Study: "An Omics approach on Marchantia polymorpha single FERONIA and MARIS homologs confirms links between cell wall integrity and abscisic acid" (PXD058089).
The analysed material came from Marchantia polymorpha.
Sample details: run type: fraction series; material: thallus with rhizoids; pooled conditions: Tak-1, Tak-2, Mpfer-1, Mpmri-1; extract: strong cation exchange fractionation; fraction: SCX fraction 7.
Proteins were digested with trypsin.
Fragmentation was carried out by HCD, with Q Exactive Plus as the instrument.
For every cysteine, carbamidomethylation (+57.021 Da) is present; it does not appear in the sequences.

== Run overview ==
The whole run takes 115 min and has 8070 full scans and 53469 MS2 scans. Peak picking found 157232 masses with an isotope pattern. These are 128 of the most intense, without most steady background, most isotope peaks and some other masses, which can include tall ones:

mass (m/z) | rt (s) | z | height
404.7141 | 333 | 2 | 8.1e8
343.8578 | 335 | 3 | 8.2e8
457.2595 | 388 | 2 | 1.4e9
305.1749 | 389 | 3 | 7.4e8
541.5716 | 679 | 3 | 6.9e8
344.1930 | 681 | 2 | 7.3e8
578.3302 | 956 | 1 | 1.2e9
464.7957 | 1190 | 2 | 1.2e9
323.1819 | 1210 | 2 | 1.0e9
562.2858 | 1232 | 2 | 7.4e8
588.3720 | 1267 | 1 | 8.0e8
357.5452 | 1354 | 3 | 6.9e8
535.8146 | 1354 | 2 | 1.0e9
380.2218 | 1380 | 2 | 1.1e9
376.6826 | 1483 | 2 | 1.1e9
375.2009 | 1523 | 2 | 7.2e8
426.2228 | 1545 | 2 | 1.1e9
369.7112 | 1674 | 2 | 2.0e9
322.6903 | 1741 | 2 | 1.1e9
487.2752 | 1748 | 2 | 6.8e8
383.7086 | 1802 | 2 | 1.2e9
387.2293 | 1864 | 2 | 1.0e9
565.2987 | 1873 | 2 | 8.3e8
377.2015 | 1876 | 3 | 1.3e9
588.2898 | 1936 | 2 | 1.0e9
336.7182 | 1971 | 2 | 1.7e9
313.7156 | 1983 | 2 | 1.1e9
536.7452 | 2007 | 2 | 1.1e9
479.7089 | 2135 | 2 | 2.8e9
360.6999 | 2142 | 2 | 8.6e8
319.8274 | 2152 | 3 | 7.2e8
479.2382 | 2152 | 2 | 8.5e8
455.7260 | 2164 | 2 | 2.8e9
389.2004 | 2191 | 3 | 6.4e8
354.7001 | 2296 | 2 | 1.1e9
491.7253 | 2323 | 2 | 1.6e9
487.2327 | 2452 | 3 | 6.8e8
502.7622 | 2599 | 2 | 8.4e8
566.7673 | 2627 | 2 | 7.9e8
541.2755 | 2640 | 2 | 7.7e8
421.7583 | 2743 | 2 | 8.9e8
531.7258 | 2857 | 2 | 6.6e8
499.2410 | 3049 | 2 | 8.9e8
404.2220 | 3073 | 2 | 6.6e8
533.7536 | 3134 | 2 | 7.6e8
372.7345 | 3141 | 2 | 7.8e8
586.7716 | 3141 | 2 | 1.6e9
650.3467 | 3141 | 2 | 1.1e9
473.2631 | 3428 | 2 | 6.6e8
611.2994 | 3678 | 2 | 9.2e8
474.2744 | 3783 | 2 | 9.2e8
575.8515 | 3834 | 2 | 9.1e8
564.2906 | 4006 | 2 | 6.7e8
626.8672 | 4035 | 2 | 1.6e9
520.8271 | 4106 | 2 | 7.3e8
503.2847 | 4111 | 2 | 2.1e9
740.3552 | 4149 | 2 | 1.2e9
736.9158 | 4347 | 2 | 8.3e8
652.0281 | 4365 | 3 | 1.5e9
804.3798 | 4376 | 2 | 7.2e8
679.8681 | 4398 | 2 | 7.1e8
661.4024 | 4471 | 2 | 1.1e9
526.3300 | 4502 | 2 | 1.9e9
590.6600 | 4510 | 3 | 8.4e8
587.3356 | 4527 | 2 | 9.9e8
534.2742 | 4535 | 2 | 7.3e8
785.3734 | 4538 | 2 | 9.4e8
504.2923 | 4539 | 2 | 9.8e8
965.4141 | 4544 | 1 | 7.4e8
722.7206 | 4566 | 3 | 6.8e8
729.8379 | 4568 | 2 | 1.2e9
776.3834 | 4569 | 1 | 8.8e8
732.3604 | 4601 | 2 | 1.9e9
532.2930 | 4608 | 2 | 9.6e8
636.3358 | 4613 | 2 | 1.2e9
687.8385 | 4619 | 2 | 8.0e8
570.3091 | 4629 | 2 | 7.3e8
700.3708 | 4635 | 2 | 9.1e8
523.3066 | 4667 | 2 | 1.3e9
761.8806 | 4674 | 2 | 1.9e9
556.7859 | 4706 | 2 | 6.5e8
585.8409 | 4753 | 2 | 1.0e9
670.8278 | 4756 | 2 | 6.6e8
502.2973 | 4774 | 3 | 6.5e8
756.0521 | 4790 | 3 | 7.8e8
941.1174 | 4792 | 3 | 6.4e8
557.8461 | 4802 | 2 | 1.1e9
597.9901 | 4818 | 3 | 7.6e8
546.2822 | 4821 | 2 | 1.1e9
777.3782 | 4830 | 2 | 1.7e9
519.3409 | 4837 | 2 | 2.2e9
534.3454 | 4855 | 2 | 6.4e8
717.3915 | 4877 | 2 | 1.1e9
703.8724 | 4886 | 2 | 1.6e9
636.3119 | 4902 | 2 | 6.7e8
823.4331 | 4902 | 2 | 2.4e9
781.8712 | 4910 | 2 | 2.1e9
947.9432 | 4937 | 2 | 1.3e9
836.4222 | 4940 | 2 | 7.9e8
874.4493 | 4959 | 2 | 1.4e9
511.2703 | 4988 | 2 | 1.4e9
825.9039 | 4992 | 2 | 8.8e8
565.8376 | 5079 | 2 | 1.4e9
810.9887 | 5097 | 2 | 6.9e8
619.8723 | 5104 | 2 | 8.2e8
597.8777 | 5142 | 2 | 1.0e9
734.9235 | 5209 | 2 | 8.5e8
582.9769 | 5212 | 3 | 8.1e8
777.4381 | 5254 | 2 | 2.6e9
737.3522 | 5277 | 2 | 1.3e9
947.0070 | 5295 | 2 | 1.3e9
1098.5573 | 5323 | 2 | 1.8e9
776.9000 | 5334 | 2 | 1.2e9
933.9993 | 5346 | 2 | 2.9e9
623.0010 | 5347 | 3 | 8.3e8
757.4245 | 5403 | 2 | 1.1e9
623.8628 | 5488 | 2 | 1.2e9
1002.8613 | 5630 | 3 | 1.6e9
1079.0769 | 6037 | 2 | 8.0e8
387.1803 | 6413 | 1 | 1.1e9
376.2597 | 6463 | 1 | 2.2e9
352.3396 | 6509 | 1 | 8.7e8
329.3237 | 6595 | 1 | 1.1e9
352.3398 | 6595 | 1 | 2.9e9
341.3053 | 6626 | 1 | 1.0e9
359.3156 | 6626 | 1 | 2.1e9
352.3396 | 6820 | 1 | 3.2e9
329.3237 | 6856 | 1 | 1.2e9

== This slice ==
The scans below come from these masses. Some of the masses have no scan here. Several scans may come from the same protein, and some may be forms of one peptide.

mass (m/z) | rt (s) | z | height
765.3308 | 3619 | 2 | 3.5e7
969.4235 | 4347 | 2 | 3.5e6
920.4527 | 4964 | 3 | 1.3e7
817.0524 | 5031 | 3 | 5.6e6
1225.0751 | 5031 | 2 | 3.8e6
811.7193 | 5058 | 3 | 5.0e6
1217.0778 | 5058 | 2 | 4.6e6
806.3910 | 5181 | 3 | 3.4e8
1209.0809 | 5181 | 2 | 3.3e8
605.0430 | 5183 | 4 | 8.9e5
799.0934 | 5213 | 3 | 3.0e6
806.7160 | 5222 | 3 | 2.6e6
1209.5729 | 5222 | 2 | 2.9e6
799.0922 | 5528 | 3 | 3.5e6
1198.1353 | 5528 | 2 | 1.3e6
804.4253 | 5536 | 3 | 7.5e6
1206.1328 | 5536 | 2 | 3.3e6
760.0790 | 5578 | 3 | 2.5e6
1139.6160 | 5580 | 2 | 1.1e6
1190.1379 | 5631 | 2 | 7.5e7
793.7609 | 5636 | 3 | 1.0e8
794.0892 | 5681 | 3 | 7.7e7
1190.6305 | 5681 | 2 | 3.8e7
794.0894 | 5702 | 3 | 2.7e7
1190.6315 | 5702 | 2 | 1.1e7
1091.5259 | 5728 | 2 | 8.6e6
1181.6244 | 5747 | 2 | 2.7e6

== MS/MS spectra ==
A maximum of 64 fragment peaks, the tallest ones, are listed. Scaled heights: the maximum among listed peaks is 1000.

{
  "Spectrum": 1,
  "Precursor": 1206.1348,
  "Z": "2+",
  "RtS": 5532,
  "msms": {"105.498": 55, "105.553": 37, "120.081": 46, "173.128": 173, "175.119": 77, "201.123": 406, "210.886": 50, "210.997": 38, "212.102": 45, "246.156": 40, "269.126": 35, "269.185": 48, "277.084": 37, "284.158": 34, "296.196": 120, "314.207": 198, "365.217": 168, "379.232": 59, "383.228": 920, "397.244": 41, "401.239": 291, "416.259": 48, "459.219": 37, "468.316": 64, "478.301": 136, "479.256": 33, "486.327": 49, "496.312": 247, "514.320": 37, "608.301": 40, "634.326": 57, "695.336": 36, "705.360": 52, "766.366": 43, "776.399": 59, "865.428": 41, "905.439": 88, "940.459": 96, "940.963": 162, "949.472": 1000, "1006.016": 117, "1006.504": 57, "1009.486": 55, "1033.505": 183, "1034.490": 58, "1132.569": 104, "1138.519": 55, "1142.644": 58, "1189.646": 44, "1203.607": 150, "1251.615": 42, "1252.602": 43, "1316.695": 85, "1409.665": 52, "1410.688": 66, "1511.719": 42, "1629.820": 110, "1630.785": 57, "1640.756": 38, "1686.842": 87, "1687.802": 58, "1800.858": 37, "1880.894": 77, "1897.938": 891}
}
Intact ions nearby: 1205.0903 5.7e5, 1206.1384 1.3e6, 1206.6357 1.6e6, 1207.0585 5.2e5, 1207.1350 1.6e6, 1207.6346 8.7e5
Leading candidate: TVISIPNGPSELAVQEAAW[Dioxidation]GLAR
Estimated confidence: high, 90%
Labelled peaks:
| m/z | ion |
|---|---|
| 173.13 | a2 |
| 175.12 | y1 |
| 201.12 | b2 |
| 212.10 | int(PN) |
| 246.16 | y2 |
| 269.13 | int(PNG) |
| 296.20 | b3-H2O |
| 314.21 | b3 |
| 383.23 | b4-H2O |
| 401.24 | b4 |
| 416.26 | y4 |
| 486.33 | a5 |
| 496.31 | b5-H2O |
| 514.32 | b5 |
| 634.33 | y5 |
| 705.36 | y6 |
| 776.40 | y7 |
| 905.44 | y8 |
| 940.46 | y18-H2O++ |
| 940.96 | y18-NH3++ |
| 949.47 | y18++ |
| 1006.02 | y19++ |
| 1033.51 | y9 |
| 1132.57 | y10 |
| 1203.61 | y11 |
| 1316.70 | y12 |
| 1629.82 | y15 |
| 1686.84 | y16 |
| 1880.89 | y18-NH3 |
| 1897.94 | y18 |

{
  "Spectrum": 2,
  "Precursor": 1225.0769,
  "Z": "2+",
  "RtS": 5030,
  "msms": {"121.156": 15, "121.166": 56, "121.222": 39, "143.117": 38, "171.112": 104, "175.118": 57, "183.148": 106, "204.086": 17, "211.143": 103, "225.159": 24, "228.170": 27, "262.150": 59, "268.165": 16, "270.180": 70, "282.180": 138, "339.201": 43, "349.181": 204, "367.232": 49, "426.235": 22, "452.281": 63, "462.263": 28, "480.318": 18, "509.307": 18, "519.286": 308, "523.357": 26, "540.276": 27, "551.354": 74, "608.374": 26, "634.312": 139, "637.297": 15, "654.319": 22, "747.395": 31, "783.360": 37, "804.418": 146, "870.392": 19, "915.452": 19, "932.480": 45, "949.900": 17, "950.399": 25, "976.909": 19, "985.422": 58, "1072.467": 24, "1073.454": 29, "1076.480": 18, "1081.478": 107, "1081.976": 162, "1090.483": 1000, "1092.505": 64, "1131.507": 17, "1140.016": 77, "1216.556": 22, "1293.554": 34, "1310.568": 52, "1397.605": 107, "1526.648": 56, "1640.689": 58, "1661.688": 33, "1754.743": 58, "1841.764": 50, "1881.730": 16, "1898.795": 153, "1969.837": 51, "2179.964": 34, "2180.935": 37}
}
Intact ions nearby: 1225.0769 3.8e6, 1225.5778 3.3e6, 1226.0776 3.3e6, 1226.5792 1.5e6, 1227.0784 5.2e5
Leading candidate: GLVPLAGSNNESW[Dioxidation]CQGLDGLSSR
Estimated confidence: high, 90%
Labelled peaks:
| m/z | ion |
|---|---|
| 143.12 | a2 |
| 171.11 | b2 |
| 175.12 | y1 |
| 183.15 | int(PL-CO) |
| 211.14 | int(PL) |
| 262.15 | y2 |
| 270.18 | b3 |
| 282.18 | int(PLA) |
| 339.20 | int(PLAG) |
| 349.18 | y3 |
| 367.23 | b4 |
| 426.24 | int(PLAGS) |
| 462.26 | y4 |
| 480.32 | b5 |
| 519.29 | y5 |
| 523.36 | a6 |
| 540.28 | int(PLAGSN) |
| 551.35 | b6 |
| 608.37 | b7 |
| 634.31 | y6 |
| 747.40 | y7 |
| 804.42 | y8 |
| 915.45 | y9-NH3 |
| 932.48 | y9 |
| 949.90 | y17++ |
| 950.40 | y17++ M+1 |
| 976.91 | y18-NH3++ |
| 985.42 | y18++ |
| 1081.48 | y20-H2O++ |
| 1081.98 | y20-NH3++ |
| 1090.48 | y20++ |
| 1092.51 | y10 |
| 1131.51 | y21-NH3++ |
| 1140.02 | y21++ |
| 1216.56 | prec-NH3++ |
| 1293.55 | y11-NH3 |
| 1310.57 | y11 |
| 1397.61 | y12 |
| 1526.65 | y13 |
| 1640.69 | y14 |
| 1754.74 | y15 |
| 1841.76 | y16 |
| 1898.80 | y17 |
| 1969.84 | y18 |
| 2179.96 | y20 |

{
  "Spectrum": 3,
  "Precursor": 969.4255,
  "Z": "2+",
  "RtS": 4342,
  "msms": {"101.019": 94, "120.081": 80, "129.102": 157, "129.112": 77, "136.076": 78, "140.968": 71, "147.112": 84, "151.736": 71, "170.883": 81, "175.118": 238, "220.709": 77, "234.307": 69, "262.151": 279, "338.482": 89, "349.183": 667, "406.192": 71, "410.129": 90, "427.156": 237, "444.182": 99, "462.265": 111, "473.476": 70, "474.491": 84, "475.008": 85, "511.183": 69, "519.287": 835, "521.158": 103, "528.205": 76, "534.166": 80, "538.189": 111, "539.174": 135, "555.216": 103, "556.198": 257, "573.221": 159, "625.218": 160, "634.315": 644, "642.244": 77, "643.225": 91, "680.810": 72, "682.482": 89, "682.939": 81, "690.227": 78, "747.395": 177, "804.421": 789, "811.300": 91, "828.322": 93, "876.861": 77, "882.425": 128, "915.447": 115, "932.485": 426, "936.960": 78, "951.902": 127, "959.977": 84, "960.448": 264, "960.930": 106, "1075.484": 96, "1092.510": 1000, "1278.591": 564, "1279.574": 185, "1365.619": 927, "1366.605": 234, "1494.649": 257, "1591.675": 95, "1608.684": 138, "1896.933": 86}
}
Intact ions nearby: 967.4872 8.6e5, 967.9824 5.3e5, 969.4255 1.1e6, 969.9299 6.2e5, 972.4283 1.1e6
Relative to scan 2, the neutral mass is about 511.30 Da lighter. Shared peaks include scan 2's y3, y4, y5, y6, y7, y8, y9 and y10.
Leading candidate: AGSNNESWCQGLDGLSSR
Estimated confidence: very high, 99%
Labelled peaks:
| m/z | ion |
|---|---|
| 129.11 | Imm-R |
| 175.12 | y1 |
| 262.15 | y2 |
| 349.18 | y3 |
| 427.16 | b5-NH3 |
| 444.18 | b5 |
| 462.27 | y4 |
| 519.29 | y5 |
| 555.22 | b6-H2O |
| 556.20 | b6-NH3 |
| 573.22 | b6 |
| 634.32 | y6 |
| 642.24 | b7-H2O |
| 643.23 | b7-NH3 |
| 747.40 | y7 |
| 804.42 | y8 |
| 828.32 | b8-H2O |
| 915.45 | y9-NH3 |
| 932.49 | y9 |
| 1075.48 | y10-NH3 |
| 1092.51 | y10 |
| 1278.59 | y11 |
| 1365.62 | y12 |
| 1494.65 | y13 |
| 1591.68 | y14-NH3 |
| 1608.68 | y14 |

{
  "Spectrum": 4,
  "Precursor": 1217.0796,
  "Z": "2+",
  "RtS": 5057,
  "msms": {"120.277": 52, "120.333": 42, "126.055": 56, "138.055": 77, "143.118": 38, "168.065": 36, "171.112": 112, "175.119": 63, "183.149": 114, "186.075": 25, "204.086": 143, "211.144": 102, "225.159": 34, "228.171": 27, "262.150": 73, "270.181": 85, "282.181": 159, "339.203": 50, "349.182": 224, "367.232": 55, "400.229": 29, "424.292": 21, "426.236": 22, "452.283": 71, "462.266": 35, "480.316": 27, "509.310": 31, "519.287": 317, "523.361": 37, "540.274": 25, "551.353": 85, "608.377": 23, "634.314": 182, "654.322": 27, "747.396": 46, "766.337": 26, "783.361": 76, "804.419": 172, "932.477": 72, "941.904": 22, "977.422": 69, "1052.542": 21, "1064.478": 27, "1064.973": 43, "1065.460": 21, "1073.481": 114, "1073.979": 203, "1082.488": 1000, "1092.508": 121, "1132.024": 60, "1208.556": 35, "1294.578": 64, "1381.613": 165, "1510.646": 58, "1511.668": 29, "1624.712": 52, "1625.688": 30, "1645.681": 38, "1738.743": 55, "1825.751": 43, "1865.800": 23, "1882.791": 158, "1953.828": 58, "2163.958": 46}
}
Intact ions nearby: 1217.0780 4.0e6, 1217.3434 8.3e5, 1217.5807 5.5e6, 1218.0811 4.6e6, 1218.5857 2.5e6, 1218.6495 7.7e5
Against scan 2, this peptide measures about 15.99 Da lighter. Shared peaks include that scan's y3, y4, y5, y6, y7, y8, y9 and y10. Moved by the same mass: scan 2's y11 to 1294.58, y12 to 1381.61, y13 to 1510.65, y14 to 1624.71, y15 to 1738.74.
Leading candidate: GLVPLAGSNNESW[Oxidation]CQGLDGLSSR
Estimated confidence: high, 90%
Labelled peaks:
| m/z | ion |
|---|---|
| 143.12 | a2 |
| 171.11 | b2 |
| 175.12 | y1 |
| 183.15 | int(PL-CO) |
| 211.14 | int(PL) |
| 262.15 | y2 |
| 270.18 | b3 |
| 282.18 | int(PLA) |
| 339.20 | int(PLAG) |
| 349.18 | y3 |
| 367.23 | b4 |
| 426.24 | int(PLAGS) |
| 462.27 | y4 |
| 480.32 | b5 |
| 519.29 | y5 |
| 523.36 | a6 |
| 540.27 | int(PLAGSN) |
| 551.35 | b6 |
| 608.38 | b7 |
| 634.31 | y6 |
| 747.40 | y7 |
| 804.42 | y8 |
| 932.48 | y9 |
| 941.90 | y17++ |
| 977.42 | y18++ |
| 1052.54 | b11 |
| 1073.48 | y20-H2O++ |
| 1073.98 | y20-NH3++ |
| 1082.49 | y20++ |
| 1092.51 | y10 |
| 1132.02 | y21++ |
| 1208.56 | prec-NH3++ |
| 1294.58 | y11 |
| 1381.61 | y12 |
| 1510.65 | y13 |
| 1624.71 | y14 |
| 1738.74 | y15 |
| 1882.79 | y17 |
| 1953.83 | y18 |
| 2163.96 | y20 |

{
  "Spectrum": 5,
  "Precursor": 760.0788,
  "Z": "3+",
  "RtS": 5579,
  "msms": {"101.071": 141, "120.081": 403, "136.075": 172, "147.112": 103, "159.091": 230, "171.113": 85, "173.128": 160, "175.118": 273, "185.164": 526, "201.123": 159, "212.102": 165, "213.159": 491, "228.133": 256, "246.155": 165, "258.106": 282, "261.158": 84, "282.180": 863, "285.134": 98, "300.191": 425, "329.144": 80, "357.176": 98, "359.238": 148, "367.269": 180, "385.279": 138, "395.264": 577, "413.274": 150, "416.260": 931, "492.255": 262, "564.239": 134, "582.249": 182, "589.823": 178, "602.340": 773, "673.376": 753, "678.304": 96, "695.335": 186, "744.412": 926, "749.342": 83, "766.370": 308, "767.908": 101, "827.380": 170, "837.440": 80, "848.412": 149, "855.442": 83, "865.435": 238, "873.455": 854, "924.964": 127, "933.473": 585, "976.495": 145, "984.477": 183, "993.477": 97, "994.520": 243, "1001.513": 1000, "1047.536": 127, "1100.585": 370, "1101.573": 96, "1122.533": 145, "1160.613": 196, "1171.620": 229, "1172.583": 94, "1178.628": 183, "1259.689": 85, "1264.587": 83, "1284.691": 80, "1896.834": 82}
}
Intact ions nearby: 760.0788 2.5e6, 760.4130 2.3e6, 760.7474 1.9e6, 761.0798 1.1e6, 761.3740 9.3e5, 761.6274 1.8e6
Relative to scan 1, this peptide measures about 133.04 Da lighter. Shared peaks include scan 1's y1, y2 and y4.
Leading candidate: VISIPNGPSELAVQEAAWGLAR
Estimated confidence: very high, 99%
Labelled peaks:
| m/z | ion |
|---|---|
| 101.07 | Imm-Q |
| 159.09 | Imm-W |
| 171.11 | int(AV) |
| 173.13 | int(IS-CO) |
| 175.12 | y1 |
| 185.16 | a2 |
| 201.12 | int(IS) |
| 212.10 | int(PN) |
| 213.16 | b2 |
| 228.13 | int(VQ) |
| 246.16 | y2 |
| 258.11 | int(QE) |
| 282.18 | b3-H2O |
| 300.19 | b3 |
| 329.14 | int(QEA) |
| 357.18 | int(VQE) |
| 359.24 | y3 |
| 385.28 | a4 |
| 395.26 | b4-H2O |
| 413.27 | b4 |
| 416.26 | y4 |
| 492.26 | y9-H2O++ |
| 582.25 | int(PNGPSE) |
| 602.34 | y5 |
| 673.38 | y6 |
| 744.41 | y7 |
| 855.44 | y8-H2O |
| 873.46 | y8 |
| 924.96 | y18-NH3++ |
| 933.47 | y18++ |
| 984.48 | y9-NH3 |
| 994.52 | b10 |
| 1001.51 | y9 |
| 1100.59 | y10 |
| 1171.62 | y11 |
| 1178.63 | b12 |
| 1259.69 | b13-H2O |
| 1284.69 | y12 |

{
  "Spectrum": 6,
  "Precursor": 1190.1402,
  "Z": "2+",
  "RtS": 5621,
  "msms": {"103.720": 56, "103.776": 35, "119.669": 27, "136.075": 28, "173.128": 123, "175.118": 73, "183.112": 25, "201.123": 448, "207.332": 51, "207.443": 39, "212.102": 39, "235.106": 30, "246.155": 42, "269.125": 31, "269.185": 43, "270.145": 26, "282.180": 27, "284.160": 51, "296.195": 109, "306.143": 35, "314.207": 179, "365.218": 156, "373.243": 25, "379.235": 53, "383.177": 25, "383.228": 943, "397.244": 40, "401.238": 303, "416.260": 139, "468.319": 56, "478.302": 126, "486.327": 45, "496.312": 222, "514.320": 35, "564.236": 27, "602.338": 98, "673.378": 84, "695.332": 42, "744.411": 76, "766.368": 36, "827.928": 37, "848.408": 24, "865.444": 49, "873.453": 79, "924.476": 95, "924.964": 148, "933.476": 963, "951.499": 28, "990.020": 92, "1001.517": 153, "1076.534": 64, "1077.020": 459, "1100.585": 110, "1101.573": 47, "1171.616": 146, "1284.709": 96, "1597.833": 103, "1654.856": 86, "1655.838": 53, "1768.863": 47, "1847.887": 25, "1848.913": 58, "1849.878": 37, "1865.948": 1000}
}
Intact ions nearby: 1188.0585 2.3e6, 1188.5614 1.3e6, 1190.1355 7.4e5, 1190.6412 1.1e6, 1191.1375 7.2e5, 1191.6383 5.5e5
Against scan 1, this peptide measures about 31.99 Da lighter. The peaks in common include that scan's b2, b3, b4, b5, y1, y2 and y4. Shifted by that mass: that scan's y5 to 602.34, y6 to 673.38, y7 to 744.41, y8 to 873.45, y9 to 1001.52.
Leading candidate: TVISIPNGPSELAVQEAAWGLAR
Estimated confidence: very high, 99%
Labelled peaks:
| m/z | ion |
|---|---|
| 173.13 | a2 |
| 175.12 | y1 |
| 183.11 | b2-H2O |
| 201.12 | b2 |
| 212.10 | int(PN) |
| 246.16 | y2 |
| 269.13 | int(PNG) |
| 296.20 | b3-H2O |
| 314.21 | b3 |
| 373.24 | a4 |
| 383.23 | b4-H2O |
| 401.24 | b4 |
| 416.26 | y4 |
| 486.33 | a5 |
| 496.31 | b5-H2O |
| 514.32 | b5 |
| 602.34 | y5 |
| 673.38 | y6 |
| 744.41 | y7 |
| 827.93 | y16++ |
| 873.45 | y8 |
| 924.48 | y18-H2O++ |
| 924.96 | y18-NH3++ |
| 933.48 | y18++ |
| 990.02 | y19++ |
| 1001.52 | y9 |
| 1100.59 | y10 |
| 1171.62 | y11 |
| 1284.71 | y12 |
| 1597.83 | y15 |
| 1654.86 | y16 |
| 1848.91 | y18-NH3 |
| 1865.95 | y18 |

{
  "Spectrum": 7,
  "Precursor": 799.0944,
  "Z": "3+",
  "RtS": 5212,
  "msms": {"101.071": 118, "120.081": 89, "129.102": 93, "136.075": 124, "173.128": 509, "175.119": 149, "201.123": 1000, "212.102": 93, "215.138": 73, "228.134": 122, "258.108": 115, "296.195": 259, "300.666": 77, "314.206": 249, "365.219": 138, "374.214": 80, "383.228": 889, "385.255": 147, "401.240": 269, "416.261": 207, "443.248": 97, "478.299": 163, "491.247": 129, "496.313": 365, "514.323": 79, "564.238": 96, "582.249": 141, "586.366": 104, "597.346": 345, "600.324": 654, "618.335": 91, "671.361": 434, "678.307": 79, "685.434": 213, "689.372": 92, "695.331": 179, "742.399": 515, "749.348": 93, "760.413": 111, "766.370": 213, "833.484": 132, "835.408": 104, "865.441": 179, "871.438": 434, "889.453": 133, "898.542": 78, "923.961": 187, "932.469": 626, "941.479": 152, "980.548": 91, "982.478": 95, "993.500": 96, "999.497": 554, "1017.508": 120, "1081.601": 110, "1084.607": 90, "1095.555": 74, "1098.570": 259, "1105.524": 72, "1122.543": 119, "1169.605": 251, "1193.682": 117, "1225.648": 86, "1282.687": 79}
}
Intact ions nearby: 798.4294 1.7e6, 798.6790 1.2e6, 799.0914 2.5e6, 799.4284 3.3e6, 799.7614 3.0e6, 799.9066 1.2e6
Relative to scan 6, this peptide measures about 16.00 Da heavier. The peaks in common include scan 6's b2, b3, b4, b5, y1 and y4. Shifted by that mass: that scan's y5 to 618.34, y6 to 689.37, y7 to 760.41, y8 to 889.45, y9 to 1017.51.
Leading candidate: TVISIPNGPSELAVQEAAW[Oxidation]GLAR
Estimated confidence: high, 90%
Labelled peaks:
| m/z | ion |
|---|---|
| 101.07 | Imm-Q |
| 173.13 | a2 |
| 175.12 | y1 |
| 201.12 | b2 |
| 212.10 | int(PN) |
| 228.13 | int(VQ) |
| 258.11 | int(QE) |
| 296.20 | b3-H2O |
| 314.21 | b3 |
| 383.23 | b4-H2O |
| 401.24 | b4 |
| 416.26 | y4 |
| 496.31 | b5-H2O |
| 514.32 | b5 |
| 582.25 | int(PNGPSE) |
| 618.34 | y5 |
| 689.37 | y6 |
| 760.41 | y7 |
| 871.44 | y8-H2O |
| 889.45 | y8 |
| 932.47 | y18-H2O++ |
| 941.48 | y18++ |
| 999.50 | y9-H2O |
| 1017.51 | y9 |
| 1098.57 | y10-H2O |
| 1169.61 | y11-H2O |
| 1282.69 | y12-H2O |

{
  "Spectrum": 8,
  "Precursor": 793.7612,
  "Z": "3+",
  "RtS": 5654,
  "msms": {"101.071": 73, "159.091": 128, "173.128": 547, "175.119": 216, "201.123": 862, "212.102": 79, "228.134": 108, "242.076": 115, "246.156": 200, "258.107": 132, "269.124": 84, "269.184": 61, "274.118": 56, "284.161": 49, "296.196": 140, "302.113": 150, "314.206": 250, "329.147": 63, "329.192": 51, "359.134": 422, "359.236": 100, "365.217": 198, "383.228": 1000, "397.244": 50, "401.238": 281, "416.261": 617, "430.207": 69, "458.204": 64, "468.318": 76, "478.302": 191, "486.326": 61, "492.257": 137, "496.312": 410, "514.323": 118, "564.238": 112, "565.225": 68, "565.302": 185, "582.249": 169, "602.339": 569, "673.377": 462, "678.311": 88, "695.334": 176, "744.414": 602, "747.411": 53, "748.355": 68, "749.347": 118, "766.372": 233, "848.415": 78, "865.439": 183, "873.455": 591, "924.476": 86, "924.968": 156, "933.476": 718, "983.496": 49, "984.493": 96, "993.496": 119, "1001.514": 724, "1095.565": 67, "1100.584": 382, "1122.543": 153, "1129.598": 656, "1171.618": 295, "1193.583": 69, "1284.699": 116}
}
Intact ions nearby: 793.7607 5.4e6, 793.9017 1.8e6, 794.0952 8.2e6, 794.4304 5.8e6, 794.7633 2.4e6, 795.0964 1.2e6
Same neutral mass as scan 6, at another charge. Shared peaks include scan 6's y6, y7, y8, y9, y10, y11, y12 and y18++.
Leading candidate: TVISIPNGPSELAVQEAAWGLAR
Estimated confidence: very high, 99%
Labelled peaks:
| m/z | ion |
|---|---|
| 101.07 | Imm-Q |
| 159.09 | Imm-W |
| 173.13 | a2 |
| 175.12 | y1 |
| 201.12 | b2 |
| 212.10 | int(PN) |
| 228.13 | int(VQ) |
| 246.16 | y2 |
| 258.11 | int(QE) |
| 269.12 | int(PNG) |
| 296.20 | b3-H2O |
| 314.21 | b3 |
| 329.15 | int(QEA) |
| 359.24 | y3 |
| 383.23 | b4-H2O |
| 401.24 | b4 |
| 416.26 | y4 |
| 458.20 | int(EAAW) |
| 486.33 | a5 |
| 492.26 | y9-H2O++ |
| 496.31 | b5-H2O |
| 514.32 | b5 |
| 582.25 | int(PNGPSE) |
| 602.34 | y5 |
| 673.38 | y6 |
| 744.41 | y7 |
| 873.46 | y8 |
| 924.48 | y18-H2O++ |
| 924.97 | y18-NH3++ |
| 933.48 | y18++ |
| 983.50 | y9-H2O |
| 984.49 | y9-NH3 |
| 1001.51 | y9 |
| 1095.57 | b11 |
| 1100.58 | y10 |
| 1171.62 | y11 |
| 1284.70 | y12 |

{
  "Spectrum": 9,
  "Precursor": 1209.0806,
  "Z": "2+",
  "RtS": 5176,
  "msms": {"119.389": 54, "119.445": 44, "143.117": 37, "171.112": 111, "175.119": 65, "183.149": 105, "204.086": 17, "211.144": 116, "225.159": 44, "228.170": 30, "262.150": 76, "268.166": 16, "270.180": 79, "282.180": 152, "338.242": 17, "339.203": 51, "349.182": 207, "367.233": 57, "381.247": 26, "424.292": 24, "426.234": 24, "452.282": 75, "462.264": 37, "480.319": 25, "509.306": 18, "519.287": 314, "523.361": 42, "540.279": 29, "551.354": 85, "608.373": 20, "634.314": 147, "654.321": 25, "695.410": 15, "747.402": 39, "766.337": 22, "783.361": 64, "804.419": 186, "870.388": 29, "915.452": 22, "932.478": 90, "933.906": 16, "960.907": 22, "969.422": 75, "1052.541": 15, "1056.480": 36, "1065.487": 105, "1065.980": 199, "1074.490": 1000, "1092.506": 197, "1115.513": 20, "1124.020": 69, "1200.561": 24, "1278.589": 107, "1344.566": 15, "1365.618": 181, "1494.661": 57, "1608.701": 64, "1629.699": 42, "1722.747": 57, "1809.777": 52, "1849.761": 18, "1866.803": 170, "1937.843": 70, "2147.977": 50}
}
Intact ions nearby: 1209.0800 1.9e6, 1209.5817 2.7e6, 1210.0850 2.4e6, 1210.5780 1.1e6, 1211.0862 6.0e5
Compared with scan 4, this peptide measures about 16.00 Da lighter. Recurring here: that scan's y3, y4, y5, y6, y7, y8, y9 and y10. Shifted by that mass: scan 4's y11 to 1278.59, y12 to 1365.62, y13 to 1494.66, y14 to 1608.70, y15 to 1722.75.
Leading candidate: GLVPLAGSNNESWCQGLDGLSSR
Estimated confidence: very high, 99%
Labelled peaks:
| m/z | ion |
|---|---|
| 143.12 | a2 |
| 171.11 | b2 |
| 175.12 | y1 |
| 183.15 | int(PL-CO) |
| 211.14 | int(PL) |
| 262.15 | y2 |
| 270.18 | b3 |
| 282.18 | int(PLA) |
| 339.20 | int(PLAG) |
| 349.18 | y3 |
| 367.23 | b4 |
| 381.25 | int(VPLA) |
| 426.23 | int(PLAGS) |
| 462.26 | y4 |
| 480.32 | b5 |
| 519.29 | y5 |
| 523.36 | a6 |
| 540.28 | int(PLAGSN) |
| 551.35 | b6 |
| 608.37 | b7 |
| 634.31 | y6 |
| 695.41 | b8 |
| 747.40 | y7 |
| 804.42 | y8 |
| 915.45 | y9-NH3 |
| 932.48 | y9 |
| 933.91 | y17++ |
| 960.91 | y18-NH3++ |
| 969.42 | y18++ |
| 1052.54 | b11 |
| 1065.49 | y20-H2O++ |
| 1065.98 | y20-NH3++ |
| 1074.49 | y20++ |
| 1092.51 | y10 |
| 1115.51 | y21-NH3++ |
| 1124.02 | y21++ |
| 1200.56 | prec-NH3++ |
| 1278.59 | y11 |
| 1365.62 | y12 |
| 1494.66 | y13 |
| 1608.70 | y14 |
| 1722.75 | y15 |
| 1809.78 | y16 |
| 1849.76 | y17-NH3 |
| 1866.80 | y17 |
| 1937.84 | y18 |
| 2147.98 | y20 |

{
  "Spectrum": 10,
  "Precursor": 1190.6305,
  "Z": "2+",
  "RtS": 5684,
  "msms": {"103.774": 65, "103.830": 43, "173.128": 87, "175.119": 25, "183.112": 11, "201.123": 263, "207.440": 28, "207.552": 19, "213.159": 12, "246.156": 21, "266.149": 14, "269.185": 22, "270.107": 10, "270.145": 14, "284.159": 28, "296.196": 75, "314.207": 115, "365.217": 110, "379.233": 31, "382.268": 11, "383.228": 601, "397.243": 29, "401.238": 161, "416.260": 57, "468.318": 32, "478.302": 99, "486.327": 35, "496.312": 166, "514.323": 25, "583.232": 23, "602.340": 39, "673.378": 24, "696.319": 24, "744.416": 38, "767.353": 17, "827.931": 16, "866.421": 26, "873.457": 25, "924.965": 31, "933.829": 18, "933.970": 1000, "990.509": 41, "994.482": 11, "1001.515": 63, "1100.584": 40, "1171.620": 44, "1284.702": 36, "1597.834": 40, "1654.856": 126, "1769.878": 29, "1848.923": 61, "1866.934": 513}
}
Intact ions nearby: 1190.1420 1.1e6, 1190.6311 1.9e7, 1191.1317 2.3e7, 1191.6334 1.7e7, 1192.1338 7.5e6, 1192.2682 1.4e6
Compared with scan 6, this peptide measures about 0.98 Da heavier. Shared peaks include that scan's y8, y9, y10, y11, y12, y15, y16 and y16++. Shifted by that mass, divided by the ion's charge: that scan's y18 to 1866.93, y18++ to 933.97, y19++ to 990.51.
Leading candidate: TVISIPN[Deamidated]GPSELAVQEAAWGLAR
Estimated confidence: very high, 99%
Labelled peaks:
| m/z | ion |
|---|---|
| 173.13 | a2 |
| 175.12 | y1 |
| 183.11 | b2-H2O |
| 201.12 | b2 |
| 213.16 | int(VI) |
| 246.16 | y2 |
| 270.11 | int(PN[Deamidated]G) |
| 296.20 | b3-H2O |
| 314.21 | b3 |
| 383.23 | b4-H2O |
| 401.24 | b4 |
| 416.26 | y4 |
| 486.33 | a5 |
| 496.31 | b5-H2O |
| 514.32 | b5 |
| 583.23 | int(PN[Deamidated]GPSE) |
| 602.34 | y5 |
| 673.38 | y6 |
| 744.42 | y7 |
| 827.93 | y16++ |
| 873.46 | y8 |
| 924.97 | y18-H2O++ |
| 933.97 | y18++ |
| 990.51 | y19++ |
| 1001.52 | y9 |
| 1100.58 | y10 |
| 1171.62 | y11 |
| 1284.70 | y12 |
| 1597.83 | y15 |
| 1654.86 | y16 |
| 1769.88 | y17 |
| 1848.92 | y18-H2O |
| 1866.93 | y18 |

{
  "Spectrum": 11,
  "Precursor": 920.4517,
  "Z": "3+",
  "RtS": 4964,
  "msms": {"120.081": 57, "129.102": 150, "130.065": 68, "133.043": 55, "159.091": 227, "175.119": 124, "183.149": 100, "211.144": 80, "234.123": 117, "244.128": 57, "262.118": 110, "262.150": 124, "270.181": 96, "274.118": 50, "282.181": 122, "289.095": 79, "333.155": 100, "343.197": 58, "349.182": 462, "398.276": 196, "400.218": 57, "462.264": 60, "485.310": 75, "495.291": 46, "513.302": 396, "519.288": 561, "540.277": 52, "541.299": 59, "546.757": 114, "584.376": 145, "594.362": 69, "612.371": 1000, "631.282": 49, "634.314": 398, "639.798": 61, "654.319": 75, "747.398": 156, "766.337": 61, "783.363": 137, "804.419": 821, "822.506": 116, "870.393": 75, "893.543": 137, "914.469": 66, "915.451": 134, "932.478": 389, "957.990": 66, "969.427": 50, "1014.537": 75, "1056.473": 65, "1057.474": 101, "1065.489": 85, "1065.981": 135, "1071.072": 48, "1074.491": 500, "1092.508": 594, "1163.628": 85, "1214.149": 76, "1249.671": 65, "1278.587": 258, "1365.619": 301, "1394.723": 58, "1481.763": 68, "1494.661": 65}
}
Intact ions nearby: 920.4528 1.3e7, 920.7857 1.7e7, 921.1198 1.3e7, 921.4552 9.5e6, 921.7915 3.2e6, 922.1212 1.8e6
Relative to scan 9, this peptide measures about 342.19 Da heavier. The peaks in common include that scan's y8, y9, y10, y11, y12, y13, y18++ and y20++. Moved by the same mass: that scan's b2 to 513.30 (b5 here), b3 to 612.37 (b6 here), b5 to 822.51 (b8 here), b6 to 893.54 (b9 here), b11 to 1394.72 (b14 here).
Leading candidate: VDKGLVPLAGSNNESWCQGLDGLSSR
Estimated confidence: very high, 99%
Labelled peaks:
| m/z | ion |
|---|---|
| 133.04 | Imm-C(cam) |
| 159.09 | Imm-W |
| 175.12 | y1 |
| 183.15 | int(PL-CO) |
| 211.14 | int(PL) |
| 244.13 | int(DK) |
| 262.15 | y2 |
| 270.18 | int(GLV) |
| 274.12 | int(SW) |
| 282.18 | int(PLA) |
| 289.10 | int(CQ) |
| 343.20 | b3 |
| 349.18 | y3 |
| 398.28 | int(KGLV) |
| 400.22 | b4 |
| 462.26 | y4 |
| 485.31 | a5 |
| 495.29 | b5-H2O |
| 513.30 | b5 |
| 519.29 | y5 |
| 540.28 | int(PLAGSN) |
| 546.76 | y10++ |
| 584.38 | a6 |
| 594.36 | b6-H2O |
| 612.37 | b6 |
| 631.28 | y11-NH3++ |
| 634.31 | y6 |
| 639.80 | y11++ |
| 747.40 | y7 |
| 804.42 | y8 |
| 822.51 | b8 |
| 893.54 | b9 |
| 914.47 | y9-H2O |
| 915.45 | y9-NH3 |
| 932.48 | y9 |
| 969.43 | y18++ |
| 1065.49 | y20-H2O++ |
| 1065.98 | y20-NH3++ |
| 1074.49 | y20++ |
| 1092.51 | y10 |
| 1278.59 | y11 |
| 1365.62 | y12 |
| 1394.72 | b14 |
| 1481.76 | b15 |
| 1494.66 | y13 |

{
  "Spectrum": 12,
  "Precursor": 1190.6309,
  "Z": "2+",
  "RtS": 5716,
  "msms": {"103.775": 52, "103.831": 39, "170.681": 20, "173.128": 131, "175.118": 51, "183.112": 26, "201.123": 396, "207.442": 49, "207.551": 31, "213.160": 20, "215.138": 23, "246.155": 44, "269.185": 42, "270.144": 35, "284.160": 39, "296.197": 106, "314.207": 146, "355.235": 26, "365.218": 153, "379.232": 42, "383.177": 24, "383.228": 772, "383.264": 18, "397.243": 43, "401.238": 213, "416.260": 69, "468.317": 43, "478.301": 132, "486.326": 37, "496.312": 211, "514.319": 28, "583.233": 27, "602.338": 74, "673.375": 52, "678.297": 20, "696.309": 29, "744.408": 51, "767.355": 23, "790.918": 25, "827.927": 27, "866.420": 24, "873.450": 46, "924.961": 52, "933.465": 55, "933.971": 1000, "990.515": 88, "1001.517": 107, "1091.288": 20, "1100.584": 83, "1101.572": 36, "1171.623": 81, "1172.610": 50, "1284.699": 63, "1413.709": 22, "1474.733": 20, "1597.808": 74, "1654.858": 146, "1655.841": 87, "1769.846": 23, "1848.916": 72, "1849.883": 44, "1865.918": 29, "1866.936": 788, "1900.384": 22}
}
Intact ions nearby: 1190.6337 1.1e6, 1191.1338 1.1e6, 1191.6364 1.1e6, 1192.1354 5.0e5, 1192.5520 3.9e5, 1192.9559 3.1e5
Same precursor as scan 10. The peaks in common include that scan's y12, y15, y16, y16++, y17, y18, y18++ and y19++.
Leading candidate: TVISIPN[Deamidated]GPSELAVQEAAWGLAR
Estimated confidence: very high, 98%
Labelled peaks:
| m/z | ion |
|---|---|
| 173.13 | a2 |
| 175.12 | y1 |
| 183.11 | b2-H2O |
| 201.12 | b2 |
| 213.16 | int(VI) |
| 246.16 | y2 |
| 296.20 | b3-H2O |
| 314.21 | b3 |
| 383.23 | b4-H2O |
| 401.24 | b4 |
| 416.26 | y4 |
| 486.33 | a5 |
| 496.31 | b5-H2O |
| 514.32 | b5 |
| 583.23 | int(PN[Deamidated]GPSE) |
| 602.34 | y5 |
| 673.38 | y6 |
| 744.41 | y7 |
| 790.92 | y15-NH3++ |
| 827.93 | y16++ |
| 873.45 | y8 |
| 924.96 | y18-H2O++ |
| 933.97 | y18++ |
| 990.52 | y19++ |
| 1001.52 | y9 |
| 1100.58 | y10 |
| 1171.62 | y11 |
| 1284.70 | y12 |
| 1597.81 | y15 |
| 1654.86 | y16 |
| 1769.85 | y17 |
| 1848.92 | y18-H2O |
| 1849.88 | y18-NH3 |
| 1866.94 | y18 |

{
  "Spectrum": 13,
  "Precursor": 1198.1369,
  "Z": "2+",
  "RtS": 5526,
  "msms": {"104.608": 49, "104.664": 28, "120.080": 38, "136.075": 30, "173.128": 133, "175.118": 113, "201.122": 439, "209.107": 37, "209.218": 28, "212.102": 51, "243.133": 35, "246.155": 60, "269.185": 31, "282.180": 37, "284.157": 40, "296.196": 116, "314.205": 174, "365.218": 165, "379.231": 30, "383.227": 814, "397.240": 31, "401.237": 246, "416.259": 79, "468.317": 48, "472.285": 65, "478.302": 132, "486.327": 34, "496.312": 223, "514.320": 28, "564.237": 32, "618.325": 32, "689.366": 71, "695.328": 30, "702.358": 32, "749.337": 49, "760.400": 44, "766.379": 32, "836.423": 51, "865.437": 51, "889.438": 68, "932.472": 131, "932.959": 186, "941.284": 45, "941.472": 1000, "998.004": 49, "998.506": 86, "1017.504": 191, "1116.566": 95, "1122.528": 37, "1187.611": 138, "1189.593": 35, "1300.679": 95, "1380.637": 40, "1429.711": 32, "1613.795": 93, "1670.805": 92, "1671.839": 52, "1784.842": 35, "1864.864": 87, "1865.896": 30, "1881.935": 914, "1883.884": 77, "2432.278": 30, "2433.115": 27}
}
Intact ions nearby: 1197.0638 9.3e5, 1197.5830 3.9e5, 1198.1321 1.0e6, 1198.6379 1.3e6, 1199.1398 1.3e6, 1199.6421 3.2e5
Same neutral mass as scan 7, at another charge, but 5 min later. Shared peaks include scan 7's y1, y4, y5, y6, y7, y8, y9 and y18++.
Leading candidate: TVISIPNGPSELAVQEAAW[Oxidation]GLAR
Estimated confidence: high, 90%
Labelled peaks:
| m/z | ion |
|---|---|
| 173.13 | a2 |
| 175.12 | y1 |
| 201.12 | b2 |
| 212.10 | int(PN) |
| 243.13 | int(EL) |
| 246.16 | y2 |
| 296.20 | b3-H2O |
| 314.21 | b3 |
| 383.23 | b4-H2O |
| 401.24 | b4 |
| 416.26 | y4 |
| 486.33 | a5 |
| 496.31 | b5-H2O |
| 514.32 | b5 |
| 618.33 | y5 |
| 689.37 | y6 |
| 760.40 | y7 |
| 889.44 | y8 |
| 932.47 | y18-H2O++ |
| 932.96 | y18-NH3++ |
| 941.47 | y18++ |
| 998.00 | y19++ |
| 998.51 | y19++ M+1 |
| 1017.50 | y9 |
| 1116.57 | y10 |
| 1187.61 | y11 |
| 1300.68 | y12 |
| 1881.94 | y18 |

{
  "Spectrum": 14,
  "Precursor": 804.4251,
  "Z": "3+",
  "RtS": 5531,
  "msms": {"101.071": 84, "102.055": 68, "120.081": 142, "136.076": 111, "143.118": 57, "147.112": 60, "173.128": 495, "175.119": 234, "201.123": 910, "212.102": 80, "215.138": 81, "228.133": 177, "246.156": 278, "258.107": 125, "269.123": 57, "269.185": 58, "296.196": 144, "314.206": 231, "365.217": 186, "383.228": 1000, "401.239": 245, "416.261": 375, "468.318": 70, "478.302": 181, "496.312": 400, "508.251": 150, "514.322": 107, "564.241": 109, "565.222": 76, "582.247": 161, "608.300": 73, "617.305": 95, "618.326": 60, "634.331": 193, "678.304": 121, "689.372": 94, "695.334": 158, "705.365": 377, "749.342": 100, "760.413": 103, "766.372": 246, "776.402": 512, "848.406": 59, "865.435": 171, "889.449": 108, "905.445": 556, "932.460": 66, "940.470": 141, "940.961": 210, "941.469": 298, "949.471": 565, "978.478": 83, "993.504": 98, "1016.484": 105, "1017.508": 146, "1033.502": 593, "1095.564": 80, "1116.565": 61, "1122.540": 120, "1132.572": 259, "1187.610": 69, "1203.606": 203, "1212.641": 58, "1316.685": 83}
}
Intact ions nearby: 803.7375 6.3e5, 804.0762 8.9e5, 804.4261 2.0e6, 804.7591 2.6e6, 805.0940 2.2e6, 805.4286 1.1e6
The same neutral mass as scan 1, at another charge and at about the same time. The peaks in common include scan 1's y6, y7, y8, y9, y10, y11, y12 and y18++.
Leading candidate: TVISIPNGPSELAVQEAAW[Dioxidation]GLAR
Estimated confidence: high, 90%
Labelled peaks:
| m/z | ion |
|---|---|
| 101.07 | Imm-Q |
| 102.06 | Imm-E |
| 173.13 | a2 |
| 175.12 | y1 |
| 201.12 | b2 |
| 212.10 | int(PN) |
| 228.13 | int(VQ) |
| 246.16 | y2 |
| 258.11 | int(QE) |
| 269.12 | int(PNG) |
| 296.20 | b3-H2O |
| 314.21 | b3 |
| 383.23 | b4-H2O |
| 401.24 | b4 |
| 416.26 | y4 |
| 496.31 | b5-H2O |
| 508.25 | y9-H2O++ |
| 514.32 | b5 |
| 582.25 | int(PNGPSE) |
| 617.31 | y5-NH3 |
| 634.33 | y5 |
| 705.37 | y6 |
| 776.40 | y7 |
| 905.45 | y8 |
| 940.47 | y18-H2O++ |
| 940.96 | y18-NH3++ |
| 941.47 | y18-NH3++ M+1 |
| 949.47 | y18++ |
| 1016.48 | y9-NH3 |
| 1033.50 | y9 |
| 1095.56 | b11 |
| 1132.57 | y10 |
| 1203.61 | y11 |
| 1316.69 | y12 |

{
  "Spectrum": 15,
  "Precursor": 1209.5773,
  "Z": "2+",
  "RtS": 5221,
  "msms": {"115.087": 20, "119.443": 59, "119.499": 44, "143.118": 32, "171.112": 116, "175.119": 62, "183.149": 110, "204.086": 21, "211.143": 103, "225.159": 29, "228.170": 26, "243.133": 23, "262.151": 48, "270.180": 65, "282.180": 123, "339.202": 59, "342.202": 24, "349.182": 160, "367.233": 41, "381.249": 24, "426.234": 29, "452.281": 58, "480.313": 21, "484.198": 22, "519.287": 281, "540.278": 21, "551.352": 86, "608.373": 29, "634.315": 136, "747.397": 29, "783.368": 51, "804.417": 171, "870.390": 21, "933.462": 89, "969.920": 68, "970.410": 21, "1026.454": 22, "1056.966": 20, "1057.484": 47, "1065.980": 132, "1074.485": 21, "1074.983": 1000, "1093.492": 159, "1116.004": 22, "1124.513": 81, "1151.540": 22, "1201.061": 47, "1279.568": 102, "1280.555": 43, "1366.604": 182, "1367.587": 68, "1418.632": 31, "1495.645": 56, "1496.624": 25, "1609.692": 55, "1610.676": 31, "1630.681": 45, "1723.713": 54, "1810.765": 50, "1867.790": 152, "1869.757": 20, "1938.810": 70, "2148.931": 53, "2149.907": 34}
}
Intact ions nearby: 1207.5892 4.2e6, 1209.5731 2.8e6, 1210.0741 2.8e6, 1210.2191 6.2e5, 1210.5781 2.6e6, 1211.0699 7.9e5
Against scan 9, the neutral mass is about 0.99 Da heavier. Shared peaks include that scan's b7, y1, y2, y3, y5, y6, y7 and y8. Moved by the same mass: scan 9's y9 to 933.46, y10 to 1093.49, y11 to 1279.57, y12 to 1366.60, y13 to 1495.65.
Leading candidate: GLVPLAGSNNESWCQ[Deamidated]GLDGLSSR
Estimated confidence: very high, 99%
Labelled peaks:
| m/z | ion |
|---|---|
| 143.12 | a2 |
| 171.11 | b2 |
| 175.12 | y1 |
| 183.15 | int(PL-CO) |
| 211.14 | int(PL) |
| 262.15 | y2 |
| 270.18 | b3 |
| 282.18 | int(PLA) |
| 339.20 | int(PLAG) |
| 349.18 | y3 |
| 367.23 | b4 |
| 381.25 | int(VPLA) |
| 426.23 | int(PLAGS) |
| 480.31 | b5 |
| 519.29 | y5 |
| 540.28 | int(PLAGSN) |
| 551.35 | b6 |
| 608.37 | b7 |
| 634.32 | y6 |
| 747.40 | y7 |
| 804.42 | y8 |
| 933.46 | y9 |
| 969.92 | y18++ |
| 1026.45 | y19++ |
| 1065.98 | y20-H2O++ |
| 1074.98 | y20++ |
| 1093.49 | y10 |
| 1116.00 | y21-NH3++ |
| 1124.51 | y21++ |
| 1201.06 | prec-NH3++ |
| 1279.57 | y11 |
| 1366.60 | y12 |
| 1495.65 | y13 |
| 1609.69 | y14 |
| 1723.71 | y15 |
| 1810.77 | y16 |
| 1867.79 | y17 |
| 1938.81 | y18 |
| 2148.93 | y20 |

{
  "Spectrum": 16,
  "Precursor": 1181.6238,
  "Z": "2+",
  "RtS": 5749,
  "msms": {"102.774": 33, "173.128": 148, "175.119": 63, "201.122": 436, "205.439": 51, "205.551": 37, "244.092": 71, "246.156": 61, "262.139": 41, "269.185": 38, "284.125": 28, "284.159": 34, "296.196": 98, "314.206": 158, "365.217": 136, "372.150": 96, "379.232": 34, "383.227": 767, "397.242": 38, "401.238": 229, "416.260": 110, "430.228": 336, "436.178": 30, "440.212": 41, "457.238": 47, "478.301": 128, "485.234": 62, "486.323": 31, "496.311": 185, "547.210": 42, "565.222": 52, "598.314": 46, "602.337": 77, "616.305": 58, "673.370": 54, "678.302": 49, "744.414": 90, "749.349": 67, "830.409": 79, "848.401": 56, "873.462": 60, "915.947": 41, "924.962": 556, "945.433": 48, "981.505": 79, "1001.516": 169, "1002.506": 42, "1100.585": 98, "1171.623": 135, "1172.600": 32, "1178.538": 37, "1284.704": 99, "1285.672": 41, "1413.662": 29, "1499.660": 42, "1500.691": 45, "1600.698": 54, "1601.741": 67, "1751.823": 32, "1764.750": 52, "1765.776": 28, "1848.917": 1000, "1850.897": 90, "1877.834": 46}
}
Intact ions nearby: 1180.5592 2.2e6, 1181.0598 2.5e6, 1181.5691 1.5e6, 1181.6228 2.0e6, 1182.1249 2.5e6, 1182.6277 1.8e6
Against scan 8, the neutral mass is about 17.03 Da lighter. The peaks in common include scan 8's y5, y6, y7, y8, y9, y10, y11 and y12. Shifted by that mass, divided by the ion's charge: that scan's y18++ to 924.96.
Leading candidate: TVISIPN[Ammonia-loss]GPSELAVQEAAWGLAR
Estimated confidence: moderate, 70%
Labelled peaks:
| m/z | ion |
|---|---|
| 173.13 | a2 |
| 175.12 | y1 |
| 201.12 | b2 |
| 246.16 | y2 |
| 296.20 | b3-H2O |
| 314.21 | b3 |
| 383.23 | b4-H2O |
| 401.24 | b4 |
| 416.26 | y4 |
| 436.18 | int(PN[Ammonia-loss]GPS) |
| 496.31 | b5-H2O |
| 565.22 | int(PN[Ammonia-loss]GPSE) |
| 602.34 | y5 |
| 673.37 | y6 |
| 744.41 | y7 |
| 873.46 | y8 |
| 924.96 | y18++ |
| 981.51 | y19++ |
| 1001.52 | y9 |
| 1100.59 | y10 |
| 1171.62 | y11 |
| 1284.70 | y12 |
| 1848.92 | y18 |

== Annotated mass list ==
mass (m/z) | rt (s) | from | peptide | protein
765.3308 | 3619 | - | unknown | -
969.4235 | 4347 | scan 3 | AGSNNESWCQGLDGLSSR | Fructose-bisphosphate aldolase (A0A176W271)
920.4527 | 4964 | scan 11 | VDKGLVPLAGSNNESWCQGLDGLSSR | Fructose-bisphosphate aldolase (A0A176W271)
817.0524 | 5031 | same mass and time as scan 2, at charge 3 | GLVPLAGSNNESW[Dioxidation]CQGLDGLSSR | Fructose-bisphosphate aldolase (A0A176W271)
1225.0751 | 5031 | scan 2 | GLVPLAGSNNESW[Dioxidation]CQGLDGLSSR | Fructose-bisphosphate aldolase (A0A176W271)
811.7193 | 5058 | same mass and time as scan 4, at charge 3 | GLVPLAGSNNESW[Oxidation]CQGLDGLSSR | Fructose-bisphosphate aldolase (A0A176W271)
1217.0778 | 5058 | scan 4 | GLVPLAGSNNESW[Oxidation]CQGLDGLSSR | Fructose-bisphosphate aldolase (A0A176W271)
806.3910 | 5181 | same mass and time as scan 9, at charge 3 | GLVPLAGSNNESWCQGLDGLSSR | Fructose-bisphosphate aldolase (A0A176W271)
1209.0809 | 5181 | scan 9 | GLVPLAGSNNESWCQGLDGLSSR | Fructose-bisphosphate aldolase (A0A176W271)
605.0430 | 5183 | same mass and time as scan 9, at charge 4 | GLVPLAGSNNESWCQGLDGLSSR | Fructose-bisphosphate aldolase (A0A176W271)
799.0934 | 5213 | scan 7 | TVISIPNGPSELAVQEAAW[Oxidation]GLAR | Fructose-bisphosphate aldolase (A0A176W271)
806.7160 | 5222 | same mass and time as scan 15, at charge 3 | GLVPLAGSNNESWCQ[Deamidated]GLDGLSSR | Fructose-bisphosphate aldolase (A0A176W271)
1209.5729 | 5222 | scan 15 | GLVPLAGSNNESWCQ[Deamidated]GLDGLSSR | Fructose-bisphosphate aldolase (A0A176W271)
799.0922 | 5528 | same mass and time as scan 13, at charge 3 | TVISIPNGPSELAVQEAAW[Oxidation]GLAR | Fructose-bisphosphate aldolase (A0A176W271)
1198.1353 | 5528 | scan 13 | TVISIPNGPSELAVQEAAW[Oxidation]GLAR | Fructose-bisphosphate aldolase (A0A176W271)
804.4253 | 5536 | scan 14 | TVISIPNGPSELAVQEAAW[Dioxidation]GLAR | Fructose-bisphosphate aldolase (A0A176W271)
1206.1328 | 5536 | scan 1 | TVISIPNGPSELAVQEAAW[Dioxidation]GLAR | Fructose-bisphosphate aldolase (A0A176W271)
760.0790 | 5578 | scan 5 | VISIPNGPSELAVQEAAWGLAR | Fructose-bisphosphate aldolase (A0A176W271)
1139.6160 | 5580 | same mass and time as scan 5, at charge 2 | VISIPNGPSELAVQEAAWGLAR | Fructose-bisphosphate aldolase (A0A176W271)
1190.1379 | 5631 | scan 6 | TVISIPNGPSELAVQEAAWGLAR | Fructose-bisphosphate aldolase (A0A176W271)
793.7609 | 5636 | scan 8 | TVISIPNGPSELAVQEAAWGLAR | Fructose-bisphosphate aldolase (A0A176W271)
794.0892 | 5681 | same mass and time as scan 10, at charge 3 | TVISIPN[Deamidated]GPSELAVQEAAWGLAR | Fructose-bisphosphate aldolase (A0A176W271)
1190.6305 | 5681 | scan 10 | TVISIPN[Deamidated]GPSELAVQEAAWGLAR | Fructose-bisphosphate aldolase (A0A176W271)
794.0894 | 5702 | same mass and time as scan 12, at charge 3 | TVISIPN[Deamidated]GPSELAVQEAAWGLAR | Fructose-bisphosphate aldolase (A0A176W271)
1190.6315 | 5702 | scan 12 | TVISIPN[Deamidated]GPSELAVQEAAWGLAR | Fructose-bisphosphate aldolase (A0A176W271)
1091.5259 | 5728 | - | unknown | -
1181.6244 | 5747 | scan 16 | TVISIPN[Ammonia-loss]GPSELAVQEAAWGLAR (uncertain) | Fructose-bisphosphate aldolase (A0A176W271), if the peptide is right

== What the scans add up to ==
- Scans 1, 2, 3, 4, 5, 6, 7, 8, 9, 10, 11, 12, 13, 14 and 15: 5 peptides of Fructose-bisphosphate aldolase (AXG93_4542s1060, A0A176W271). These scans cover residues 147-172 and 188-210 of its 398 residues. Scan 16 may belong here too.